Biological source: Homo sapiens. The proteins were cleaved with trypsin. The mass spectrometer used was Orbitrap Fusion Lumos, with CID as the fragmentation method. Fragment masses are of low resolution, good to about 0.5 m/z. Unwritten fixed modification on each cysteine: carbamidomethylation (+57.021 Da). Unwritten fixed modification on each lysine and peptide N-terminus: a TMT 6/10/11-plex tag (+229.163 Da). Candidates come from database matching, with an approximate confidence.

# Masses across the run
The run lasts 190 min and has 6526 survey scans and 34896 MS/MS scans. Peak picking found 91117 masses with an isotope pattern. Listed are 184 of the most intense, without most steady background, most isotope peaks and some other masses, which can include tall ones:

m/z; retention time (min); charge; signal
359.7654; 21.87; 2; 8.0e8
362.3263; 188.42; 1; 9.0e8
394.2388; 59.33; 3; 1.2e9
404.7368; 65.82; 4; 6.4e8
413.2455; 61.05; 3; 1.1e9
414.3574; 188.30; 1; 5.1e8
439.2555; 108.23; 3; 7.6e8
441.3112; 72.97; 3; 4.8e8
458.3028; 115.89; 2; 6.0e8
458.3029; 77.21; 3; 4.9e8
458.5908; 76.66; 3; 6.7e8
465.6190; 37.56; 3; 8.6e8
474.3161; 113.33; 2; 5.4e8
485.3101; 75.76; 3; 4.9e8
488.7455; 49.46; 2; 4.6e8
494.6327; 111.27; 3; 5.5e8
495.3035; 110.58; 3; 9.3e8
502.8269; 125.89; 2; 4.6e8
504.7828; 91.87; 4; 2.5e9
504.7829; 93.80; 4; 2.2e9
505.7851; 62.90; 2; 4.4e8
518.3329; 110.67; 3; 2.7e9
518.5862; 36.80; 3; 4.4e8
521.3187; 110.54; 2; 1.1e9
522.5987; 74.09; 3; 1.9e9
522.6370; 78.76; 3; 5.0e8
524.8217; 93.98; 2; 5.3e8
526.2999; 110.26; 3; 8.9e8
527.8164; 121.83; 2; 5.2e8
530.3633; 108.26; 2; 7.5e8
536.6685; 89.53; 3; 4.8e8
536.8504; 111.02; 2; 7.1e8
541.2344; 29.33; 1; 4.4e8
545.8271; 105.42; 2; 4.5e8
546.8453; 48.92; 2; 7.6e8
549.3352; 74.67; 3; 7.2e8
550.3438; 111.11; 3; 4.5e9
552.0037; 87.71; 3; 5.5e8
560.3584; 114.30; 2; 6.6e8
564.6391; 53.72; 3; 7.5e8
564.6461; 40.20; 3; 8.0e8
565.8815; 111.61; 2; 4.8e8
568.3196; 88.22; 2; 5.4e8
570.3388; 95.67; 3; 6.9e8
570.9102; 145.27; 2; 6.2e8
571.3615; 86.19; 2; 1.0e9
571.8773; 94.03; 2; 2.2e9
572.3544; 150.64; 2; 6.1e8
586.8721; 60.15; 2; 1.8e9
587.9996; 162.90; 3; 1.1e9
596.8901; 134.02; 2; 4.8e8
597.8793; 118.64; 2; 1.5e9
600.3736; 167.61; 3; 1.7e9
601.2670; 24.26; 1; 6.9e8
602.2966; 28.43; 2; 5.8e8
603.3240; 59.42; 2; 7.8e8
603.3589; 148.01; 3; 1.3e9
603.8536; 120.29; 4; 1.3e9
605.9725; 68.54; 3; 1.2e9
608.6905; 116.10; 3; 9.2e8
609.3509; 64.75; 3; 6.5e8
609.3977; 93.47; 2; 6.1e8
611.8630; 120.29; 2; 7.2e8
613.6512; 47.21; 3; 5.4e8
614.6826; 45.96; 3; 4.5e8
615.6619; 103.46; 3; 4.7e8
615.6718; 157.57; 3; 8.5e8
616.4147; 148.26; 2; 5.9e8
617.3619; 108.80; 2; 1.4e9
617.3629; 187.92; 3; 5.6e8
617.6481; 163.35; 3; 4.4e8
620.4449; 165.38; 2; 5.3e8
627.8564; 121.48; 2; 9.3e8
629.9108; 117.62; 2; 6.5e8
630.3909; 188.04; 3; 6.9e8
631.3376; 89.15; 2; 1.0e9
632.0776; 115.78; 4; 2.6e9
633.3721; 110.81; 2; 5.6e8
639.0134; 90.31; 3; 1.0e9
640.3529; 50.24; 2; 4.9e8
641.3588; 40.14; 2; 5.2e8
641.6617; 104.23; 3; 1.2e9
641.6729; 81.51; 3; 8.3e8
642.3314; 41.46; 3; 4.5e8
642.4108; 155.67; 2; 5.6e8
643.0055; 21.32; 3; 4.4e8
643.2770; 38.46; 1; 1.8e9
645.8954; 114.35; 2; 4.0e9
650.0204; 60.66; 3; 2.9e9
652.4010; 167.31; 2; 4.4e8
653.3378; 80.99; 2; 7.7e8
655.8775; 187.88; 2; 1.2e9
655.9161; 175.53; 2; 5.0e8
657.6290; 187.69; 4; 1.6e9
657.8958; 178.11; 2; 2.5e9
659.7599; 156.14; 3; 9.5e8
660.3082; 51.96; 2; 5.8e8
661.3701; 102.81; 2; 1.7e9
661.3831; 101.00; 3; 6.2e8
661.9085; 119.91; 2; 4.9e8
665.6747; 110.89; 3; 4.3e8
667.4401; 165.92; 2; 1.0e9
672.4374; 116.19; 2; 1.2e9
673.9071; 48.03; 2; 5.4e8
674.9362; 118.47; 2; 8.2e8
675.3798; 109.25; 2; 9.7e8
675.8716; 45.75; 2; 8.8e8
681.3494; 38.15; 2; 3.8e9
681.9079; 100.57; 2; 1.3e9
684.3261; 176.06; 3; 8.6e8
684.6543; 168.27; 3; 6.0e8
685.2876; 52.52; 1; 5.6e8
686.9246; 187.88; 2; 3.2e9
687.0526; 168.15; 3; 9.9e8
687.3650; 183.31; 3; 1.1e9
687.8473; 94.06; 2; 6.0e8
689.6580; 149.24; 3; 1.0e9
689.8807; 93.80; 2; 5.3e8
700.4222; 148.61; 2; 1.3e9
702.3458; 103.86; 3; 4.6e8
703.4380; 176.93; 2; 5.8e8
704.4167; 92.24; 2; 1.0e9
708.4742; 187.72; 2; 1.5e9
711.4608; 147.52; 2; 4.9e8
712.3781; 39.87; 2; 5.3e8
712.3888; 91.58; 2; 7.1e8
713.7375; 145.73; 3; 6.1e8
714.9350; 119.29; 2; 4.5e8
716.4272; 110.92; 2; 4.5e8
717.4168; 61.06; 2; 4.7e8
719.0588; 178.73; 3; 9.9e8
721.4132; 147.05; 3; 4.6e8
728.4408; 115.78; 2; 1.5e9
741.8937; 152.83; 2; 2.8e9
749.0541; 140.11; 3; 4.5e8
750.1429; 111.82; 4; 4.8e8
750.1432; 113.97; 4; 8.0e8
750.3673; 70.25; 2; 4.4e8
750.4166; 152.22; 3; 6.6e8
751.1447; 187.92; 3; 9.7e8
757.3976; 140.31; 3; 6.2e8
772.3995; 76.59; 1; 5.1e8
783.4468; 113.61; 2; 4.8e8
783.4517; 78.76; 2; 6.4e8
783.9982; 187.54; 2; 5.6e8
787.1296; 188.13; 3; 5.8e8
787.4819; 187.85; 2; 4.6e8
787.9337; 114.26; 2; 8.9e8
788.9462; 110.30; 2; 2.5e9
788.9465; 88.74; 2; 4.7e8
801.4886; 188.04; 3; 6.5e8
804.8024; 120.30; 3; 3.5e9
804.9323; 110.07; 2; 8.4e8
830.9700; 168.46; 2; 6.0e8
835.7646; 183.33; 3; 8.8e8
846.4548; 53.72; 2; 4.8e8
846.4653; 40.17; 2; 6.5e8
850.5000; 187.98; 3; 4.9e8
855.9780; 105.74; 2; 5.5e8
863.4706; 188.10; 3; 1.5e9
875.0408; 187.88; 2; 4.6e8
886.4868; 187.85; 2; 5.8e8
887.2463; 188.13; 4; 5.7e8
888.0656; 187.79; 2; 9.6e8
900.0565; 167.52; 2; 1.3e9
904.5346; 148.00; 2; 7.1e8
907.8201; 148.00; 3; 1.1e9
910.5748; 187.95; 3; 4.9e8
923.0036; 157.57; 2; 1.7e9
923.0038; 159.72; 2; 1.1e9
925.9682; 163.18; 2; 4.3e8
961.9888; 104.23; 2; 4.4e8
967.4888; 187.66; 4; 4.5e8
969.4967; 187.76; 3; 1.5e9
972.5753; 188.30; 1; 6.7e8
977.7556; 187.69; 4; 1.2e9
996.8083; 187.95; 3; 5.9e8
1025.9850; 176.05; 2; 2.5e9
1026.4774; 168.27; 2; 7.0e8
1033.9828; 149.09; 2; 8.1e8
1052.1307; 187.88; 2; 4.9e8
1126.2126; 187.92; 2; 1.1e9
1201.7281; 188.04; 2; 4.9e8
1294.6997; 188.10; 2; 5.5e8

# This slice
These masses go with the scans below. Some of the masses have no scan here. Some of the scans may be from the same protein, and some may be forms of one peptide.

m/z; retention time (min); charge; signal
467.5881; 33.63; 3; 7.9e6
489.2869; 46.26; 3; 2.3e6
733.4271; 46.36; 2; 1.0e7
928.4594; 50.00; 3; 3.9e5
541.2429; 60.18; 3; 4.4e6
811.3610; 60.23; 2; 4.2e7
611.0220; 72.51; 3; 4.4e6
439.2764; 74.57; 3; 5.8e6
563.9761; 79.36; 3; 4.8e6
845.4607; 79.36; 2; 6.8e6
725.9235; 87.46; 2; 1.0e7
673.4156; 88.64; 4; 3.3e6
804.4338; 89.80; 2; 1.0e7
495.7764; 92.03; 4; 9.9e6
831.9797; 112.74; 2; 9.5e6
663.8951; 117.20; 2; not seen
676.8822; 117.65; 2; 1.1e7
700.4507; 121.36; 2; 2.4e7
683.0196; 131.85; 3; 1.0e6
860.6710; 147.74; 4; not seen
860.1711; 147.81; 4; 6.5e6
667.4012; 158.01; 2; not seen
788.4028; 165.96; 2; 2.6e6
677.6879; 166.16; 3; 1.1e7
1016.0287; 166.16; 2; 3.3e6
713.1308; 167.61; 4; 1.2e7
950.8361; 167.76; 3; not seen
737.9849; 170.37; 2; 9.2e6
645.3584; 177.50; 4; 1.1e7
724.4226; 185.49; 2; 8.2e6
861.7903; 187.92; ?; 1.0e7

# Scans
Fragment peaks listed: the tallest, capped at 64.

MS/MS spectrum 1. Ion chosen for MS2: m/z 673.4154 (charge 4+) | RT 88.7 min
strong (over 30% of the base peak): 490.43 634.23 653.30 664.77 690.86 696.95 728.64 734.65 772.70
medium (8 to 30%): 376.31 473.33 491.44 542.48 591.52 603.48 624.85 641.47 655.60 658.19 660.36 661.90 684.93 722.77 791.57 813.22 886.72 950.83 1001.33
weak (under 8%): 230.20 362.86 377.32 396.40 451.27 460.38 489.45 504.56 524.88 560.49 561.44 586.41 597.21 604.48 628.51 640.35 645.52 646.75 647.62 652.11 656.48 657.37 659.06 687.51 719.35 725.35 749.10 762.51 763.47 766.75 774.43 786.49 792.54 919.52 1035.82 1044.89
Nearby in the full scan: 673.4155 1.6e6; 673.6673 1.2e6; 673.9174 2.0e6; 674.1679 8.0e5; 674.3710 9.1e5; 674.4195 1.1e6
Call: KKPPSISAQFQTSLNK
Reliability: 99%
Peak identities: 376.31 [y1]; 490.43 [y2]; 603.48 [y3]; 791.57 [y5]; 396.40 [y5(2+)]; 919.52 [y6]; 460.38 [y6(2+)]; 749.10 [b8(2+)]; 813.22 [b9(2+)]; 542.48 [b9(3+)]; 886.72 [b10(2+)]; 591.52 [b10(3+)]; 950.83 [b11(2+)]; 634.23 [b11(3+)]; 1001.33 [b12(2+)]; 1044.89 [b13(2+)]; 696.95 [b13(3+)]; 734.65 [b14(3+)]; 772.70 [b15(3+)]; 473.33 [y2-17]; 586.41 [y3-17]; 377.32 [y1 isotope]; 491.44 [y2 isotope]; 604.48 [y3 isotope]; 792.54 [y5 isotope]

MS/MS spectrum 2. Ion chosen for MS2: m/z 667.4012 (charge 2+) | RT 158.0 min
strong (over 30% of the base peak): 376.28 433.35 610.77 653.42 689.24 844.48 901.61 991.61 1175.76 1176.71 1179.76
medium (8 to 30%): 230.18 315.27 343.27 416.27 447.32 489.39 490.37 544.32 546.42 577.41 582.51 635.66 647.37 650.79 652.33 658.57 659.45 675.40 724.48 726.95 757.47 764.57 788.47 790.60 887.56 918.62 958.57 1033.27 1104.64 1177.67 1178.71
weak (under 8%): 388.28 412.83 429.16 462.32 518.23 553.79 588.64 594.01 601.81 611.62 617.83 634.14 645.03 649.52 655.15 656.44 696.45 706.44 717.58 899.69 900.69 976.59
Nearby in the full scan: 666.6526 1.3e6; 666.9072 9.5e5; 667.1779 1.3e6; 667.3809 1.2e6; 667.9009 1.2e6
Call: LFSFYAK
Reliability: 99%
Peak identities: 376.28 [y1]; 447.32 [y2]; 757.47 [y4]; 844.48 [y5]; 991.61 [y6]; 343.27 [b1]; 490.37 [b2]; 577.41 [b3]; 724.48 [b4]; 887.56 [b5]; 958.57 [b6]; 706.44 [b4-18]; 315.27 [a1]; 462.32 [a2]; 696.45 [a4]; 658.57 [p-18(2+)]

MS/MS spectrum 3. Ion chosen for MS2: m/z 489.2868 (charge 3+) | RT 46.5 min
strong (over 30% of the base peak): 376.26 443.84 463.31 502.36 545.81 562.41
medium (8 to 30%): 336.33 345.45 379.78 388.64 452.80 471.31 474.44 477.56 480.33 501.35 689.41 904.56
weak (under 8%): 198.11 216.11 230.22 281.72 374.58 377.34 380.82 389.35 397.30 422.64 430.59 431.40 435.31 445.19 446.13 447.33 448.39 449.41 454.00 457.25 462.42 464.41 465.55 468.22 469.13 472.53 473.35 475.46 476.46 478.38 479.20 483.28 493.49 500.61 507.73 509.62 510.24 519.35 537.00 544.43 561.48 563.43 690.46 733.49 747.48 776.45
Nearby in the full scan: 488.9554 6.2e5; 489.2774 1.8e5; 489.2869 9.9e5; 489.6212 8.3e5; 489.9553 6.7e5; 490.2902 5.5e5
Call: IMSQSQVSK
Reliability: 99%
Peak identities: 376.26 [y1]; 463.31 [y2]; 562.41 [y3]; 474.44 [b2]; 561.48 [b3]; 689.41 [b4]; 345.45 [b4(2+)]; 776.45 [b5]; 388.64 [b5(2+)]; 904.56 [b6]; 452.80 [b6(2+)]; 502.36 [b7(2+)]; 545.81 [b8(2+)]; 544.43 [y3-18]; 336.33 [b4-18(2+)]; 379.78 [b5-18(2+)]; 443.84 [b6-18(2+)]; 377.34 [y1 isotope]; 464.41 [y2 isotope]; 475.46 [b2 isotope]; 563.43 [y3 isotope]

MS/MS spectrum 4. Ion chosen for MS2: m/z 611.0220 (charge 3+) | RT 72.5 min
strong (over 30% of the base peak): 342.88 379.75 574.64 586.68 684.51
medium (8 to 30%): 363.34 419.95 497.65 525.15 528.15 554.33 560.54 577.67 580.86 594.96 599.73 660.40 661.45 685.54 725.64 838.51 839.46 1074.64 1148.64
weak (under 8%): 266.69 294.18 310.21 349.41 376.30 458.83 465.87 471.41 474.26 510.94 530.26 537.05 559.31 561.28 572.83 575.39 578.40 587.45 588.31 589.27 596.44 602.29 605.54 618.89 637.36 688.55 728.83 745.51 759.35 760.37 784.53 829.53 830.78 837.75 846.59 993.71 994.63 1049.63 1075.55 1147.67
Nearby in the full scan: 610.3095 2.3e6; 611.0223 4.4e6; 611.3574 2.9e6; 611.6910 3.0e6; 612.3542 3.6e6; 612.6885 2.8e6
Call: DENHLPLVPPNK
Reliability: 99%
Peak identities: 376.30 [y1]; 684.51 [y4]; 342.88 [y4(2+)]; 993.71 [y7]; 497.65 [y7(2+)]; 554.33 [y8(2+)]; 474.26 [b2]; 725.64 [b4]; 363.34 [b4(2+)]; 838.51 [b5]; 419.95 [b5(2+)]; 525.15 [b7(2+)]; 1147.67 [b8]; 574.64 [b8(2+)]; 560.54 [a3]; 685.54 [y4 isotope]

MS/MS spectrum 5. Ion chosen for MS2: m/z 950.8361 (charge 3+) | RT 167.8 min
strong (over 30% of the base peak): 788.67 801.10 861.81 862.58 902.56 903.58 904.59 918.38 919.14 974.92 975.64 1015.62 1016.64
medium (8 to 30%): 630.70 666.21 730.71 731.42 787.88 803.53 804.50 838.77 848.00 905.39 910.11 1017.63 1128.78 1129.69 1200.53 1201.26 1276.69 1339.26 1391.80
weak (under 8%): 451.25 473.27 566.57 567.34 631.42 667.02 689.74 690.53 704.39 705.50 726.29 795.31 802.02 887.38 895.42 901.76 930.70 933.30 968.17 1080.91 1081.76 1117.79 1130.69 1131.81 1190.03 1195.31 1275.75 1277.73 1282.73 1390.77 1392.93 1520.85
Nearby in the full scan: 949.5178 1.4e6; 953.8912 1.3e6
Call: HSLHVSLQ[Deamidated]QAEDFILPDTTEALR
Reliability: 50%
Next best: HSLHVSLQQ[Deamidated]AEDFILPDTTEALR, 40%
Positional isomers that this scan does not fully resolve.
Peak identities (first sequence): 902.56 [y8]; 1015.62 [y9]; 1128.78 [y10]; 1275.75 [y11]; 1390.77 [y12]; 704.39 [b4]; 803.53 [b5]; 788.67 [b12(2+)]; 861.81 [b13(2+)]; 918.38 [b14(2+)]; 974.92 [b15(2+)]; 1131.81 [b18(2+)]

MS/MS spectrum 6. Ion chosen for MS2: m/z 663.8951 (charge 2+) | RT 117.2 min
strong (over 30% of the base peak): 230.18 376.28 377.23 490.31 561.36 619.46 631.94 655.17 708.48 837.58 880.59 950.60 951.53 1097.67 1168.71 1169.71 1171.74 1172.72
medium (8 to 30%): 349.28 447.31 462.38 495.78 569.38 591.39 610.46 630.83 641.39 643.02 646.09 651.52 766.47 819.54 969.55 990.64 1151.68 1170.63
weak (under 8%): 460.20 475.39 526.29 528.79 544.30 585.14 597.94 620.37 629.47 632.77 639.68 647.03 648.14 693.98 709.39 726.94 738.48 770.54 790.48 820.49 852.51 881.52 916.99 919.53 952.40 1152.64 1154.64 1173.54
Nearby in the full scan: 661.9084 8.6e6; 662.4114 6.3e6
Call: FIEFNAK
Reliability: 99%
Peak identities: 376.28 [y1]; 447.31 [y2]; 561.36 [y3]; 708.48 [y4]; 837.58 [y5]; 950.60 [y6]; 377.23 [b1]; 490.31 [b2]; 619.46 [b3]; 766.47 [b4]; 880.59 [b5]; 544.30 [y3-17]; 819.54 [y5-18]; 349.28 [a1]; 462.38 [a2]; 591.39 [a3]; 738.48 [a4]; 852.51 [a5]; 655.17 [p-18(2+)]; 620.37 [b3 isotope]; 709.39 [y4 isotope]; 881.52 [b5 isotope]

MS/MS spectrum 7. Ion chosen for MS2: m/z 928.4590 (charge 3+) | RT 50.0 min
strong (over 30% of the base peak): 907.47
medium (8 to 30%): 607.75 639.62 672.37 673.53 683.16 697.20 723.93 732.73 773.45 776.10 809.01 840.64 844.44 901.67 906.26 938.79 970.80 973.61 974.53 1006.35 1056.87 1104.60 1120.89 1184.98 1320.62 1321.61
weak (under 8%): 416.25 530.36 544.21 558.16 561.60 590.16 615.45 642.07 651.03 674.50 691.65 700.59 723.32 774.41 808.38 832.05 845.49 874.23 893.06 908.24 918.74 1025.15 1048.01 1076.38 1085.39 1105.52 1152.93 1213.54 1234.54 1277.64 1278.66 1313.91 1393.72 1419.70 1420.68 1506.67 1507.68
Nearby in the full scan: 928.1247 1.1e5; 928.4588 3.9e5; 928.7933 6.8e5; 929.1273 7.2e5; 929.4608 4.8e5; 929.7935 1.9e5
Call: KM[Oxidation]EEEGVSVSEMEATGAQGPSR
Reliability: 99%
Peak identities: 416.25 [y4]; 615.45 [y6]; 672.37 [y7]; 773.45 [y8]; 844.44 [y9]; 973.61 [y10]; 1104.60 [y11]; 1320.62 [y13]; 1419.70 [y14]; 1506.67 [y15]; 1277.64 [b7]; 639.62 [b7(2+)]; 683.16 [b8(2+)]; 732.73 [b9(2+)]; 776.10 [b10(2+)]; 840.64 [b11(2+)]; 906.26 [b12(2+)]; 970.80 [b13(2+)]; 1006.35 [b14(2+)]; 1056.87 [b15(2+)]; 1120.89 [b17(2+)]; 1184.98 [b18(2+)]; 774.41 [y8 isotope]; 1105.52 [y11 isotope]; 1278.66 [b7 isotope]; 1321.61 [y13 isotope]; 1420.68 [y14 isotope]

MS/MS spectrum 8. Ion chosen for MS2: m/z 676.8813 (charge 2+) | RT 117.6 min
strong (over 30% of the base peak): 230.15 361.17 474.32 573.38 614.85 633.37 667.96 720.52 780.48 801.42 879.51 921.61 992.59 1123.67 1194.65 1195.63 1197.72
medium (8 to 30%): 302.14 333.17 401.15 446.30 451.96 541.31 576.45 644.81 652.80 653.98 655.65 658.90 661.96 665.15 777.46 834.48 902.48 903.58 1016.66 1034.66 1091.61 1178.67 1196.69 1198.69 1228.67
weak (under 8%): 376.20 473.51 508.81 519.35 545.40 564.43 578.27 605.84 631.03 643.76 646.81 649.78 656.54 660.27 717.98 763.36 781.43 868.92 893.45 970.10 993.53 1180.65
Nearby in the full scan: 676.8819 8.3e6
Call: MIVFGGSLGSR
Reliability: 99%
Peak identities: 519.35 [y5]; 576.45 [y6]; 633.37 [y7]; 780.48 [y8]; 879.51 [y9]; 992.59 [y10]; 361.17 [b1]; 474.32 [b2]; 573.38 [b3]; 720.52 [b4]; 777.46 [b5]; 834.48 [b6]; 921.61 [b7]; 1034.66 [b8]; 1091.61 [b9]; 1178.67 [b10]; 302.14 [y3-17]; 763.36 [y8-17]; 903.58 [b7-18]; 1016.66 [b8-18]; 333.17 [a1]; 446.30 [a2]; 545.40 [a3]; 893.45 [a7]; 667.96 [p-18(2+)]; 781.43 [y8 isotope]; 993.53 [y10 isotope]

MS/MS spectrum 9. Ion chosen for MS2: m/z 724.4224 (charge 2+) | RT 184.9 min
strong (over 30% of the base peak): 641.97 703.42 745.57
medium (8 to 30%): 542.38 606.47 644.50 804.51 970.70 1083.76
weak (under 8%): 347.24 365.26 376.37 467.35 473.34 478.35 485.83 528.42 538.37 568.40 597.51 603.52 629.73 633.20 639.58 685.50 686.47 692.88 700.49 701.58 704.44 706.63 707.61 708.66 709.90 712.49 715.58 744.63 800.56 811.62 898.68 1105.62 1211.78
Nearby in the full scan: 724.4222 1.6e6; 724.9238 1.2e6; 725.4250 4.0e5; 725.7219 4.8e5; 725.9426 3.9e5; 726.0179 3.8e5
Call: ISTITPQIQAF
Reliability: 99%
Peak identities: 365.26 [y3]; 478.35 [y4]; 606.47 [y5]; 703.42 [y6]; 804.51 [y7]; 644.50 [b4]; 745.57 [b5]; 970.70 [b7]; 1083.76 [b8]; 1211.78 [b9]; 347.24 [y3-18]; 686.47 [y6-17]; 715.58 [p-18(2+)]; 704.44 [y6 isotope]

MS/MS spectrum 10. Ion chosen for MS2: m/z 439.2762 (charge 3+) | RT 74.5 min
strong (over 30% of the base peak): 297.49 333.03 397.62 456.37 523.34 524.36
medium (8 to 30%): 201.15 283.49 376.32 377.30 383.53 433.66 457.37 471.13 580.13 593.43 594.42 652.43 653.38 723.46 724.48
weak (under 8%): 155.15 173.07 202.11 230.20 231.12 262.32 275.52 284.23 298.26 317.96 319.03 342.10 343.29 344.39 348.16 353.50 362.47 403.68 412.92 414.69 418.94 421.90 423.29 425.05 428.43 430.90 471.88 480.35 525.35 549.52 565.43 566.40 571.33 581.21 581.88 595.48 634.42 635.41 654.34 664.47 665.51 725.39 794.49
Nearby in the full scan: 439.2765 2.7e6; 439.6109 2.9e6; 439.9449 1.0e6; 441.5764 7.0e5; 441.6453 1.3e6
Call: LLHAEFK
Reliability: 99%
Peak identities: 376.32 [y1]; 523.34 [y2]; 262.32 [y2(2+)]; 652.43 [y3]; 723.46 [y4]; 362.47 [y4(2+)]; 430.90 [y5(2+)]; 343.29 [b1]; 456.37 [b2]; 593.43 [b3]; 297.49 [b3(2+)]; 664.47 [b4]; 333.03 [b4(2+)]; 397.62 [b5(2+)]; 471.13 [b6(2+)]; 634.42 [y3-18]; 635.41 [y3-17]; 565.43 [a3]; 433.66 [p-18(3+)]; 377.30 [y1 isotope]

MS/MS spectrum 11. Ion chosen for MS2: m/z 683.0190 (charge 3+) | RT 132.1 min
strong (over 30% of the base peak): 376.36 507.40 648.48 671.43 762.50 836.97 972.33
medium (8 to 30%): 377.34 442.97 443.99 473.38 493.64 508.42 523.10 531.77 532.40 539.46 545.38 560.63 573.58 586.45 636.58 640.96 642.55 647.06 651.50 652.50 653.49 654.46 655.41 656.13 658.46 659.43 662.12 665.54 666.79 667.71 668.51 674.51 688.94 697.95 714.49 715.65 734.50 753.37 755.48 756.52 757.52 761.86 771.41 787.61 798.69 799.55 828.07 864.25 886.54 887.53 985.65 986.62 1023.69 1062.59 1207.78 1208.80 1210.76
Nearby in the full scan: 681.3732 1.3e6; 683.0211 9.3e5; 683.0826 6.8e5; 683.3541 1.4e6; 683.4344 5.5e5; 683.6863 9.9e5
Call: SGVLGADGVCM[Oxidation]TFMK
Reliability: 85%
Next best: SGVLGADGVCMTFM[Oxidation]K, 10%
Positional isomers that this scan does not fully resolve.
Peak identities (first sequence): 376.36 [y1]; 507.40 [y2]; 654.46 [y3]; 755.48 [y4]; 1062.59 [y6]; 473.38 [b3]; 586.45 [b4]; 714.49 [b6]; 886.54 [b8]; 985.65 [b9]; 493.64 [b9(2+)]; 573.58 [b10(2+)]; 647.06 [b11(2+)]; 377.34 [y1 isotope]; 508.42 [y2 isotope]; 715.65 [b6 isotope]; 756.52 [y4 isotope]

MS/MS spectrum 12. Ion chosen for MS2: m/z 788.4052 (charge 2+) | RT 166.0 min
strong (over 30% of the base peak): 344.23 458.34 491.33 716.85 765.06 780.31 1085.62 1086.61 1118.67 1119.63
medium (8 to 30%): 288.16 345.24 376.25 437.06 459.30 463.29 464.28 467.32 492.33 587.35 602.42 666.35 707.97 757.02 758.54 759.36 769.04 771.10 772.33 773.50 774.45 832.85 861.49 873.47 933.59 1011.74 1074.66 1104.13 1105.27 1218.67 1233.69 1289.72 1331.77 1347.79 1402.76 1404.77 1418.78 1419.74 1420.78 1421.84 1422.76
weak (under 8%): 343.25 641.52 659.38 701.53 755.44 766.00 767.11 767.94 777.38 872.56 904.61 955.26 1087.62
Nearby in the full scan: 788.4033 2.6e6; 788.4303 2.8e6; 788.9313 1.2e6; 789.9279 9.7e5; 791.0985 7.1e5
Call: no reliable match

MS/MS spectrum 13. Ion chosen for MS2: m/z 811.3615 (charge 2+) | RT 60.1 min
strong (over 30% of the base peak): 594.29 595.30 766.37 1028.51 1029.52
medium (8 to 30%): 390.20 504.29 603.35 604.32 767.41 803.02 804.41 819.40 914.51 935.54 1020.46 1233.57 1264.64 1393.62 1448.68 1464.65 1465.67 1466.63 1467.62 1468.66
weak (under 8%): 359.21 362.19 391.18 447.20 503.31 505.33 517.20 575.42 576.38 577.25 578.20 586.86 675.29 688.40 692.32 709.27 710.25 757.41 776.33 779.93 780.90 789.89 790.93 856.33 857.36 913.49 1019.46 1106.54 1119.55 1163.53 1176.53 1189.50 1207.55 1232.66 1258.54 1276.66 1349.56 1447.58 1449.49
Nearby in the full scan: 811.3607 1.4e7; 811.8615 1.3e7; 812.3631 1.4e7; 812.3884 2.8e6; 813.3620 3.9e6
Call: CGGVYFDCCVR
Reliability: 99%
Peak identities: 594.29 [y4]; 709.27 [y5]; 856.33 [y6]; 1019.46 [y7]; 1232.66 [y10]; 390.20 [b1]; 447.20 [b2]; 504.29 [b3]; 603.35 [b4]; 766.37 [b5]; 913.49 [b6]; 1028.51 [b7]; 1447.58 [b10]; 577.25 [y4-17]; 692.32 [y5-17]; 362.19 [a1]; 575.42 [a4]; 391.18 [b1 isotope]; 505.33 [b3 isotope]; 578.20 [y4-17 isotope]; 767.41 [b5 isotope]

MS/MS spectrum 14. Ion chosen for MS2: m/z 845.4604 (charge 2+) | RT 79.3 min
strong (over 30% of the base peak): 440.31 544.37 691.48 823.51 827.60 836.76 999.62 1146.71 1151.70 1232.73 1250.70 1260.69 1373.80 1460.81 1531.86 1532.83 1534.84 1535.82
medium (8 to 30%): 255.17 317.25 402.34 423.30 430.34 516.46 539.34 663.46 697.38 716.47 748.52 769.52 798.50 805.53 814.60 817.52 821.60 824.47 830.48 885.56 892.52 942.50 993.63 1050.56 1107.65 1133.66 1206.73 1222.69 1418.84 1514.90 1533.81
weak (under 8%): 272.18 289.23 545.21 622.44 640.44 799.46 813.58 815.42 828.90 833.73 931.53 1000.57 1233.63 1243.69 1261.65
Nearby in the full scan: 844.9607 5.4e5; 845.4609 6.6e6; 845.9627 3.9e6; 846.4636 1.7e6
Call: SLNFGGSTGTVPAPR
Reliability: 99%
Peak identities: 272.18 [y2]; 440.31 [y4]; 539.34 [y5]; 640.44 [y6]; 697.38 [y7]; 798.50 [y8]; 885.56 [y9]; 942.50 [y10]; 999.62 [y11]; 1146.71 [y12]; 1260.69 [y13]; 1373.80 [y14]; 317.25 [b1]; 430.34 [b2]; 544.37 [b3]; 691.48 [b4]; 748.52 [b5]; 805.53 [b6]; 892.52 [b7]; 993.63 [b8]; 1050.56 [b9]; 1151.70 [b10]; 1250.70 [b11]; 1418.84 [b13]; 255.17 [y2-17]; 423.30 [y4-17]; 622.44 [y6-18]; 1243.69 [y13-17]; 1133.66 [b10-18]; 1232.73 [b11-18]; 289.23 [a1]; 402.34 [a2]; 516.46 [a3]; 663.46 [a4]; 1222.69 [a11]; 836.76 [p-18(2+)]; 545.21 [b3 isotope]; 799.46 [y8 isotope]; 1000.57 [y11 isotope]; 1261.65 [y13 isotope]

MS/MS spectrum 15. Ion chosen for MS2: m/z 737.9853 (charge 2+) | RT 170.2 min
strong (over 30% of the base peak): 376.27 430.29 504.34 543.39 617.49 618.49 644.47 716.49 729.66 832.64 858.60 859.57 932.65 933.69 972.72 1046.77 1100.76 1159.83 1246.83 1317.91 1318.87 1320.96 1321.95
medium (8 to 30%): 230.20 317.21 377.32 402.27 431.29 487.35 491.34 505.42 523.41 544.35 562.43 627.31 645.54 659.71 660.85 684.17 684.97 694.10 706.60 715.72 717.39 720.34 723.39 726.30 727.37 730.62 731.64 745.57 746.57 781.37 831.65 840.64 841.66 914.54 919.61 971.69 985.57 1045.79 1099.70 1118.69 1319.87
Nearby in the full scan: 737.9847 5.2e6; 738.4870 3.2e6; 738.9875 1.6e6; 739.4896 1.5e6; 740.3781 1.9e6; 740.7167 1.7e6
Call: SILTTLIQK
Reliability: 99%
Peak identities: 376.27 [y1]; 504.34 [y2]; 617.49 [y3]; 831.65 [y5]; 932.65 [y6]; 1045.79 [y7]; 523.41 [y7(2+)]; 317.21 [b1]; 430.29 [b2]; 543.39 [b3]; 644.47 [b4]; 745.57 [b5]; 858.60 [b6]; 971.69 [b7]; 1099.70 [b8]; 487.35 [y2-17]; 840.64 [b6-18]; 402.27 [a2]; 377.32 [y1 isotope]; 431.29 [b2 isotope]; 505.42 [y2 isotope]

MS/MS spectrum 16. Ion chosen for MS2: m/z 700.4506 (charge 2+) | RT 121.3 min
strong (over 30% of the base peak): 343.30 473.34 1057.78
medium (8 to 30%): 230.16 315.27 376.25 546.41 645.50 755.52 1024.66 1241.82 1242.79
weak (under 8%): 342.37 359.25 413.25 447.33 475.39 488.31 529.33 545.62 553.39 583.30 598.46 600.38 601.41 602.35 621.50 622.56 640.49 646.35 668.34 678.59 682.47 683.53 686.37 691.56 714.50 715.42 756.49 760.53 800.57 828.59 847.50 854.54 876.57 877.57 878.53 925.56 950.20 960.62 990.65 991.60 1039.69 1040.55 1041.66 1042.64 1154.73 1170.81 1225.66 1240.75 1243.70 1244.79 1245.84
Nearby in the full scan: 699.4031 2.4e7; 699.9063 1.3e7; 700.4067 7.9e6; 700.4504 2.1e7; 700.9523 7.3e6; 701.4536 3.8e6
Call: LPLSDVAVK
Reliability: 99%
Peak identities: 376.25 [y1]; 475.39 [y2]; 546.41 [y3]; 645.50 [y4]; 760.53 [y5]; 847.50 [y6]; 1057.78 [y8]; 343.30 [b1]; 553.39 [b3]; 640.49 [b4]; 755.52 [b5]; 854.54 [b6]; 925.56 [b7]; 1024.66 [b8]; 315.27 [a1]; 691.56 [p-18(2+)]; 646.35 [y4 isotope]; 756.49 [b5 isotope]

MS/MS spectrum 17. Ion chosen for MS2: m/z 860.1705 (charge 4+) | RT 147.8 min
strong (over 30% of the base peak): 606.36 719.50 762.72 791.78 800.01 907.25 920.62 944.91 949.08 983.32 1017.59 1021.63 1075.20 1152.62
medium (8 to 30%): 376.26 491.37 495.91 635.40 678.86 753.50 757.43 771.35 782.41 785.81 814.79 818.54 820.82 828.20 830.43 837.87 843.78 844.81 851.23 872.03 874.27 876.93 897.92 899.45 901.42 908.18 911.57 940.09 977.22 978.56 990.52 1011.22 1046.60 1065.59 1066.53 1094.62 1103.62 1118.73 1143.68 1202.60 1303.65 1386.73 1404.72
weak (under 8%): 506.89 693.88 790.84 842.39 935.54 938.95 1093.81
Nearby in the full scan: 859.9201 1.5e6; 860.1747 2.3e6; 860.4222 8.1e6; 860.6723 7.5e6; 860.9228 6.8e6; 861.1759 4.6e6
Call: NWWNCIVTTHGPPPMAGHSSCVIDDK
Reliability: 99%
Peak identities: 376.26 [y1]; 491.37 [y2]; 606.36 [y3]; 719.50 [y4]; 818.54 [y5]; 978.56 [y6]; 1065.59 [y7]; 1152.62 [y8]; 872.03 [y14(2+)]; 920.62 [y15(2+)]; 949.08 [y16(2+)]; 1017.59 [y17(2+)]; 678.86 [y17(3+)]; 1118.73 [y19(2+)]; 830.43 [b4]; 990.52 [b5]; 1103.62 [b6]; 1202.60 [b7]; 1303.65 [b8]; 1404.72 [b9]; 771.35 [b10(2+)]; 800.01 [b11(2+)]; 1011.22 [b15(2+)]; 1046.60 [b16(2+)]; 1075.20 [b17(2+)]; 1143.68 [b18(2+)]; 762.72 [b18(3+)]; 791.78 [b19(3+)]; 874.27 [b21(3+)]; 907.25 [b22(3+)]; 944.91 [b23(3+)]; 983.32 [b24(3+)]; 1021.63 [b25(3+)]; 911.57 [y15-18(2+)]; 940.09 [y16-18(2+)]; 1386.73 [b9-18]; 1066.53 [y7 isotope]

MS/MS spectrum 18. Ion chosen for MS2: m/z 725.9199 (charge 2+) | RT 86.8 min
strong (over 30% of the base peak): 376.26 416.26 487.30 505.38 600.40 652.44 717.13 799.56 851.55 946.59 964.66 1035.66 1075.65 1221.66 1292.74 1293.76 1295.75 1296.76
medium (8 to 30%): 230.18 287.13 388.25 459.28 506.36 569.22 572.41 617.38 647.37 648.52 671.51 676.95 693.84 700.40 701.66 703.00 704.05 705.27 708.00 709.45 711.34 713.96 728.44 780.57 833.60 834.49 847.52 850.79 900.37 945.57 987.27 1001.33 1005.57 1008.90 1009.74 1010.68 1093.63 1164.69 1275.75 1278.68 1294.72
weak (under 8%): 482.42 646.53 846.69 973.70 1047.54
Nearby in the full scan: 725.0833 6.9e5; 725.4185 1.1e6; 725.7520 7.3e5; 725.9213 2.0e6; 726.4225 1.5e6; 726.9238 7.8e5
Call: GEALQAFEK
Reliability: 99%
Peak identities: 376.26 [y1]; 505.38 [y2]; 652.44 [y3]; 851.55 [y5]; 964.66 [y6]; 1035.66 [y7]; 1164.69 [y8]; 287.13 [b1]; 416.26 [b2]; 487.30 [b3]; 600.40 [b4]; 728.44 [b5]; 799.56 [b6]; 946.59 [b7]; 1075.65 [b8]; 834.49 [y5-17]; 388.25 [a2]; 459.28 [a3]; 572.41 [a4]; 1047.54 [a8]; 717.13 [p-18(2+)]; 506.36 [y2 isotope]

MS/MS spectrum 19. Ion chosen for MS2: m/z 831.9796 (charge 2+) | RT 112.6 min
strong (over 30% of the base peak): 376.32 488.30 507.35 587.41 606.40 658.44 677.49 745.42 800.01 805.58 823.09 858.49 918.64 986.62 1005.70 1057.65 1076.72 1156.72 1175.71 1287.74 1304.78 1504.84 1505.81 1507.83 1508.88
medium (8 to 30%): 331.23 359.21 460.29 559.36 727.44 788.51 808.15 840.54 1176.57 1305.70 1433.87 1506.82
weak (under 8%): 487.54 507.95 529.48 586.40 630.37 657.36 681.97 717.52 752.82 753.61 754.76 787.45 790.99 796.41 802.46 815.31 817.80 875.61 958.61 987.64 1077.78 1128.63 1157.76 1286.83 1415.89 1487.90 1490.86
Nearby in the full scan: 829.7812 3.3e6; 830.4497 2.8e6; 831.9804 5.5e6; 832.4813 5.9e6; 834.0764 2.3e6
Call: EEVASLQAVMK
Reliability: 99%
Peak identities: 376.32 [y1]; 507.35 [y2]; 606.40 [y3]; 677.49 [y4]; 805.58 [y5]; 918.64 [y6]; 1005.70 [y7]; 1076.72 [y8]; 1175.71 [y9]; 1304.78 [y10]; 359.21 [b1]; 488.30 [b2]; 587.41 [b3]; 658.44 [b4]; 745.42 [b5]; 858.49 [b6]; 986.62 [b7]; 1057.65 [b8]; 1156.72 [b9]; 1287.74 [b10]; 787.45 [y5-18]; 788.51 [y5-17]; 1286.83 [y10-18]; 727.44 [b5-18]; 840.54 [b6-18]; 331.23 [a1]; 460.29 [a2]; 559.36 [a3]; 630.37 [a4]; 717.52 [a5]; 958.61 [a7]; 1128.63 [a9]; 823.09 [p-18(2+)]; 1077.78 [y8 isotope]; 1176.57 [y9 isotope]; 1305.70 [y10 isotope]

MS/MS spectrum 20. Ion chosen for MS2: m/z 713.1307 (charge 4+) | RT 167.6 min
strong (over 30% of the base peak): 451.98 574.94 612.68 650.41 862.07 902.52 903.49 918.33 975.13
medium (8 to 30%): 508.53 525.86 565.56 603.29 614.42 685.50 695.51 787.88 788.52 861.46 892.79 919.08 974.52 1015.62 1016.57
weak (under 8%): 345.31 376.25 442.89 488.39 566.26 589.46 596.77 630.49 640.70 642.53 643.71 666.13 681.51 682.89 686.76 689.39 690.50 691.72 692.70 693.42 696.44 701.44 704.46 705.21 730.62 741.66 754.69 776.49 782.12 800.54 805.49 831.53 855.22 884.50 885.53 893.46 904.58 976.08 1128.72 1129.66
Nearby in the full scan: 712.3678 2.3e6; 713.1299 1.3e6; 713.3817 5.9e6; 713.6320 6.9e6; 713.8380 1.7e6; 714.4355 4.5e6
Call: HSLHVSLQQAEDFILPDTTEALR
Reliability: 99%
Peak identities: 488.39 [y4]; 589.46 [y5]; 690.50 [y6]; 805.49 [y7]; 902.52 [y8]; 451.98 [y8(2+)]; 1015.62 [y9]; 508.53 [y9(2+)]; 1128.72 [y10]; 704.46 [b4]; 730.62 [b11(2+)]; 787.88 [b12(2+)]; 525.86 [b12(3+)]; 861.46 [b13(2+)]; 574.94 [b13(3+)]; 918.33 [b14(2+)]; 612.68 [b14(3+)]; 974.52 [b15(2+)]; 650.41 [b15(3+)]; 892.79 [b22(3+)]; 884.50 [y8-18]; 903.49 [y8 isotope]; 1016.57 [y9 isotope]; 1129.66 [y10 isotope]

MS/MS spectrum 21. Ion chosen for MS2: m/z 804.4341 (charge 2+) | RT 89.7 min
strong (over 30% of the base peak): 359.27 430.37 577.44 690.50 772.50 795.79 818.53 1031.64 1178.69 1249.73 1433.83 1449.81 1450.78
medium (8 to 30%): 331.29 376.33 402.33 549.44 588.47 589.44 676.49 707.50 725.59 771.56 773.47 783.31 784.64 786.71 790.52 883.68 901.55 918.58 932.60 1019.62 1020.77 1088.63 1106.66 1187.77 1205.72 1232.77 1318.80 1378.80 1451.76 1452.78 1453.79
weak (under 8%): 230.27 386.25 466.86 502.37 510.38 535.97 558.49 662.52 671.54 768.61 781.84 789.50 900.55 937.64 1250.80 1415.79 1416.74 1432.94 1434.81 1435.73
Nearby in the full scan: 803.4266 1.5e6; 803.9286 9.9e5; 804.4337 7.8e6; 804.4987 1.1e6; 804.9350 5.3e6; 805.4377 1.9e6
Call: EAFLQNSSVLDR
Reliability: 99%
Peak identities: 502.37 [y4]; 589.44 [y5]; 676.49 [y6]; 790.52 [y7]; 918.58 [y8]; 1031.64 [y9]; 1178.69 [y10]; 1249.73 [y11]; 359.27 [b1]; 430.37 [b2]; 577.44 [b3]; 690.50 [b4]; 818.53 [b5]; 932.60 [b6]; 1019.62 [b7]; 1106.66 [b8]; 1205.72 [b9]; 1318.80 [b10]; 1433.83 [b11]; 386.25 [y3-17]; 900.55 [y8-18]; 901.55 [y8-17]; 1232.77 [y11-17]; 1088.63 [b8-18]; 1187.77 [b9-18]; 1415.79 [b11-18]; 1416.74 [b11-17]; 331.29 [a1]; 402.33 [a2]; 549.44 [a3]; 662.52 [a4]; 795.79 [p-18(2+)]; 1250.80 [y11 isotope]; 1434.81 [b11 isotope]

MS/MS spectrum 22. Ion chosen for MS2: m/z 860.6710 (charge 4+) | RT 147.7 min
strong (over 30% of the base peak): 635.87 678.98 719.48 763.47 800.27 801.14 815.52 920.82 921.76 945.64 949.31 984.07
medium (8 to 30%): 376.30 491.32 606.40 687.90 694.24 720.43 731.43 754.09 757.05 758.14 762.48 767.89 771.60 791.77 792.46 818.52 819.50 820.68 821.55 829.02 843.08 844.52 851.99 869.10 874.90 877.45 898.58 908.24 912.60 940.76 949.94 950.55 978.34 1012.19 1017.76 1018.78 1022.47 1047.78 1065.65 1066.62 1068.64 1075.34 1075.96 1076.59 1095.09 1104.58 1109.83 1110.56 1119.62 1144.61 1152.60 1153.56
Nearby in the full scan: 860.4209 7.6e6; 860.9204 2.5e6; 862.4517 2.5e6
Call: NWWNCIVTTHGPPPMAGHSSCVIDDK picked at isotope +2
Reliability: 35%
Next best: N[Deamidated]WWNCIVTTHGPPPMAGHSSCVIDDK picked at isotope +1, 35%; NWWN[Deamidated]CIVTTHGPPPMAGHSSCVIDDK picked at isotope +1, 30%
The extra dalton could be deamidation or an isotope peak.
Peak identities (first sequence): 376.30 [y1]; 491.32 [y2]; 606.40 [y3]; 719.48 [y4]; 818.52 [y5]; 1065.65 [y7]; 1152.60 [y8]; 920.82 [y15(2+)]; 949.31 [y16(2+)]; 1017.76 [y17(2+)]; 678.98 [y17(3+)]; 771.60 [b10(2+)]; 800.27 [b11(2+)]; 945.64 [b14(2+)]; 1075.34 [b17(2+)]; 720.43 [y4 isotope]; 1153.56 [y8 isotope]

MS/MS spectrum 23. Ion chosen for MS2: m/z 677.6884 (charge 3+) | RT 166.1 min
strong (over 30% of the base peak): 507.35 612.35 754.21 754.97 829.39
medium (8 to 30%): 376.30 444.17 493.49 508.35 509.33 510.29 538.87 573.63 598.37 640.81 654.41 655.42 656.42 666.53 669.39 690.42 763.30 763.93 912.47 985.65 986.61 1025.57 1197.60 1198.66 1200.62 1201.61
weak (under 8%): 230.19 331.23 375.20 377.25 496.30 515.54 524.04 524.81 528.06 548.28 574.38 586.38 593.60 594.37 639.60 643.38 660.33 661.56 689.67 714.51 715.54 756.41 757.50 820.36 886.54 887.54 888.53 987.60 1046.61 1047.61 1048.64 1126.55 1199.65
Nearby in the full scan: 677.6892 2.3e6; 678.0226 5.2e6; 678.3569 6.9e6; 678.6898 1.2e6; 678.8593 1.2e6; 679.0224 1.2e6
Against scan 11, this peptide measures about 15.99 Da lighter. Recurring here: that scan's b4, b6, b9, b9(2+), y1, y2 and y3. Shifted by that mass: that scan's y6 to 1046.61.
Call: SGVLGADGVCMTFMK
Reliability: 99%
Peak identities: 376.30 [y1]; 507.35 [y2]; 654.41 [y3]; 1046.61 [y6]; 586.38 [b4]; 643.38 [b5]; 714.51 [b6]; 985.65 [b9]; 493.49 [b9(2+)]; 763.30 [b13(2+)]; 754.21 [b13-18(2+)]; 444.17 [b8(2+) or y5(2+)]; 573.63 [y7(2+) or b10(2+)]; 829.39 [y13(2+) or b7]; 377.25 [y1 isotope]

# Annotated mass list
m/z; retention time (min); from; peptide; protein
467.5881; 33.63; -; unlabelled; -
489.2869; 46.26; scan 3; IMSQSQVSK; MRE11
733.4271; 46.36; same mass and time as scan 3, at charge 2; IMSQSQVSK; MRE11
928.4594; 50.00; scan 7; KM[Oxidation]EEEGVSVSEMEATGAQGPSR; CENPT
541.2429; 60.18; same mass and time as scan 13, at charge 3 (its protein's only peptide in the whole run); CGGVYFDCCVR; LRRC58 (rests on one peptide)
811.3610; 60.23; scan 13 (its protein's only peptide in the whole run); CGGVYFDCCVR; LRRC58 (rests on one peptide)
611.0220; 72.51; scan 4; DENHLPLVPPNK; SYNE2
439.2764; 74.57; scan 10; LLHAEFK; SCAPER
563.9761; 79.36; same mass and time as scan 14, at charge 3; SLNFGGSTGTVPAPR; SCAPER
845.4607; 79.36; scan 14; SLNFGGSTGTVPAPR; SCAPER
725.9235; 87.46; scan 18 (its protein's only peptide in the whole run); GEALQAFEK; MAP9 (rests on one peptide)
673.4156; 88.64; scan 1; KKPPSISAQFQTSLNK; MYO9B
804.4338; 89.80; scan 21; EAFLQNSSVLDR; SYNE2
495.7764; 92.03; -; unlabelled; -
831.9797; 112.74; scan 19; EEVASLQAVMK; RABEP1
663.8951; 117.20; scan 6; FIEFNAK; SYNE2
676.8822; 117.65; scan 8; MIVFGGSLGSR; FBXO42
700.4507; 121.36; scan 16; LPLSDVAVK; SYNE2
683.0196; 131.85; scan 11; SGVLGADGVCM[Oxidation]TFMK (site uncertain); INTS3
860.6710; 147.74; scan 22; NWWNCIVTTHGPPPMAGHSSCVIDDK picked at isotope +2 (uncertain); FBXO42
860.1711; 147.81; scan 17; NWWNCIVTTHGPPPMAGHSSCVIDDK; FBXO42
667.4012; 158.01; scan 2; LFSFYAK; CENPT
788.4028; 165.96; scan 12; unlabelled; -
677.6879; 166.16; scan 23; SGVLGADGVCMTFMK; INTS3
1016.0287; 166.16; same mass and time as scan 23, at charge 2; SGVLGADGVCMTFMK; INTS3
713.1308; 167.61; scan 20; HSLHVSLQQAEDFILPDTTEALR; RABEP1
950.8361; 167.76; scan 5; HSLHVSLQ[Deamidated]QAEDFILPDTTEALR (site uncertain); RABEP1
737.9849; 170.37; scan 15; SILTTLIQK; SYNE2
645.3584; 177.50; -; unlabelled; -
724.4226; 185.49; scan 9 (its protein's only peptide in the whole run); ISTITPQIQAF; CDC27 (rests on one peptide)
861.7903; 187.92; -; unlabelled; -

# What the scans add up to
- Scans 2 and 7: 2 peptides of Centromere protein T (CENPT, Q96BT3). These scans cover residues 336-357 and 466-472 of its 561 residues.
- Scans 4, 6, 15, 16 and 21: 5 peptides of Nesprin-2 (SYNE2, Q8WXH0). These scans cover residues 451-462, 1545-1553, 4401-4407, 5444-5455 and 5558-5566 of its 6885 residues.
- Scans 5, 19 and 20: 2 peptides of Rab GTPase-binding effector protein 1 (RABEP1, Q15276). These scans cover residues 112-122 and 656-678 of its 862 residues.
- Scans 8, 17 and 22: 2 peptides of F-box only protein 42 (FBXO42, Q6P3S6). These scans cover residues 218-254 of its 717 residues.
- Scans 10 and 14: 2 peptides of S phase cyclin A-associated protein in the endoplasmic reticulum (SCAPER, Q9BY12). These scans cover residues 200-214 and 598-604 of its 1400 residues.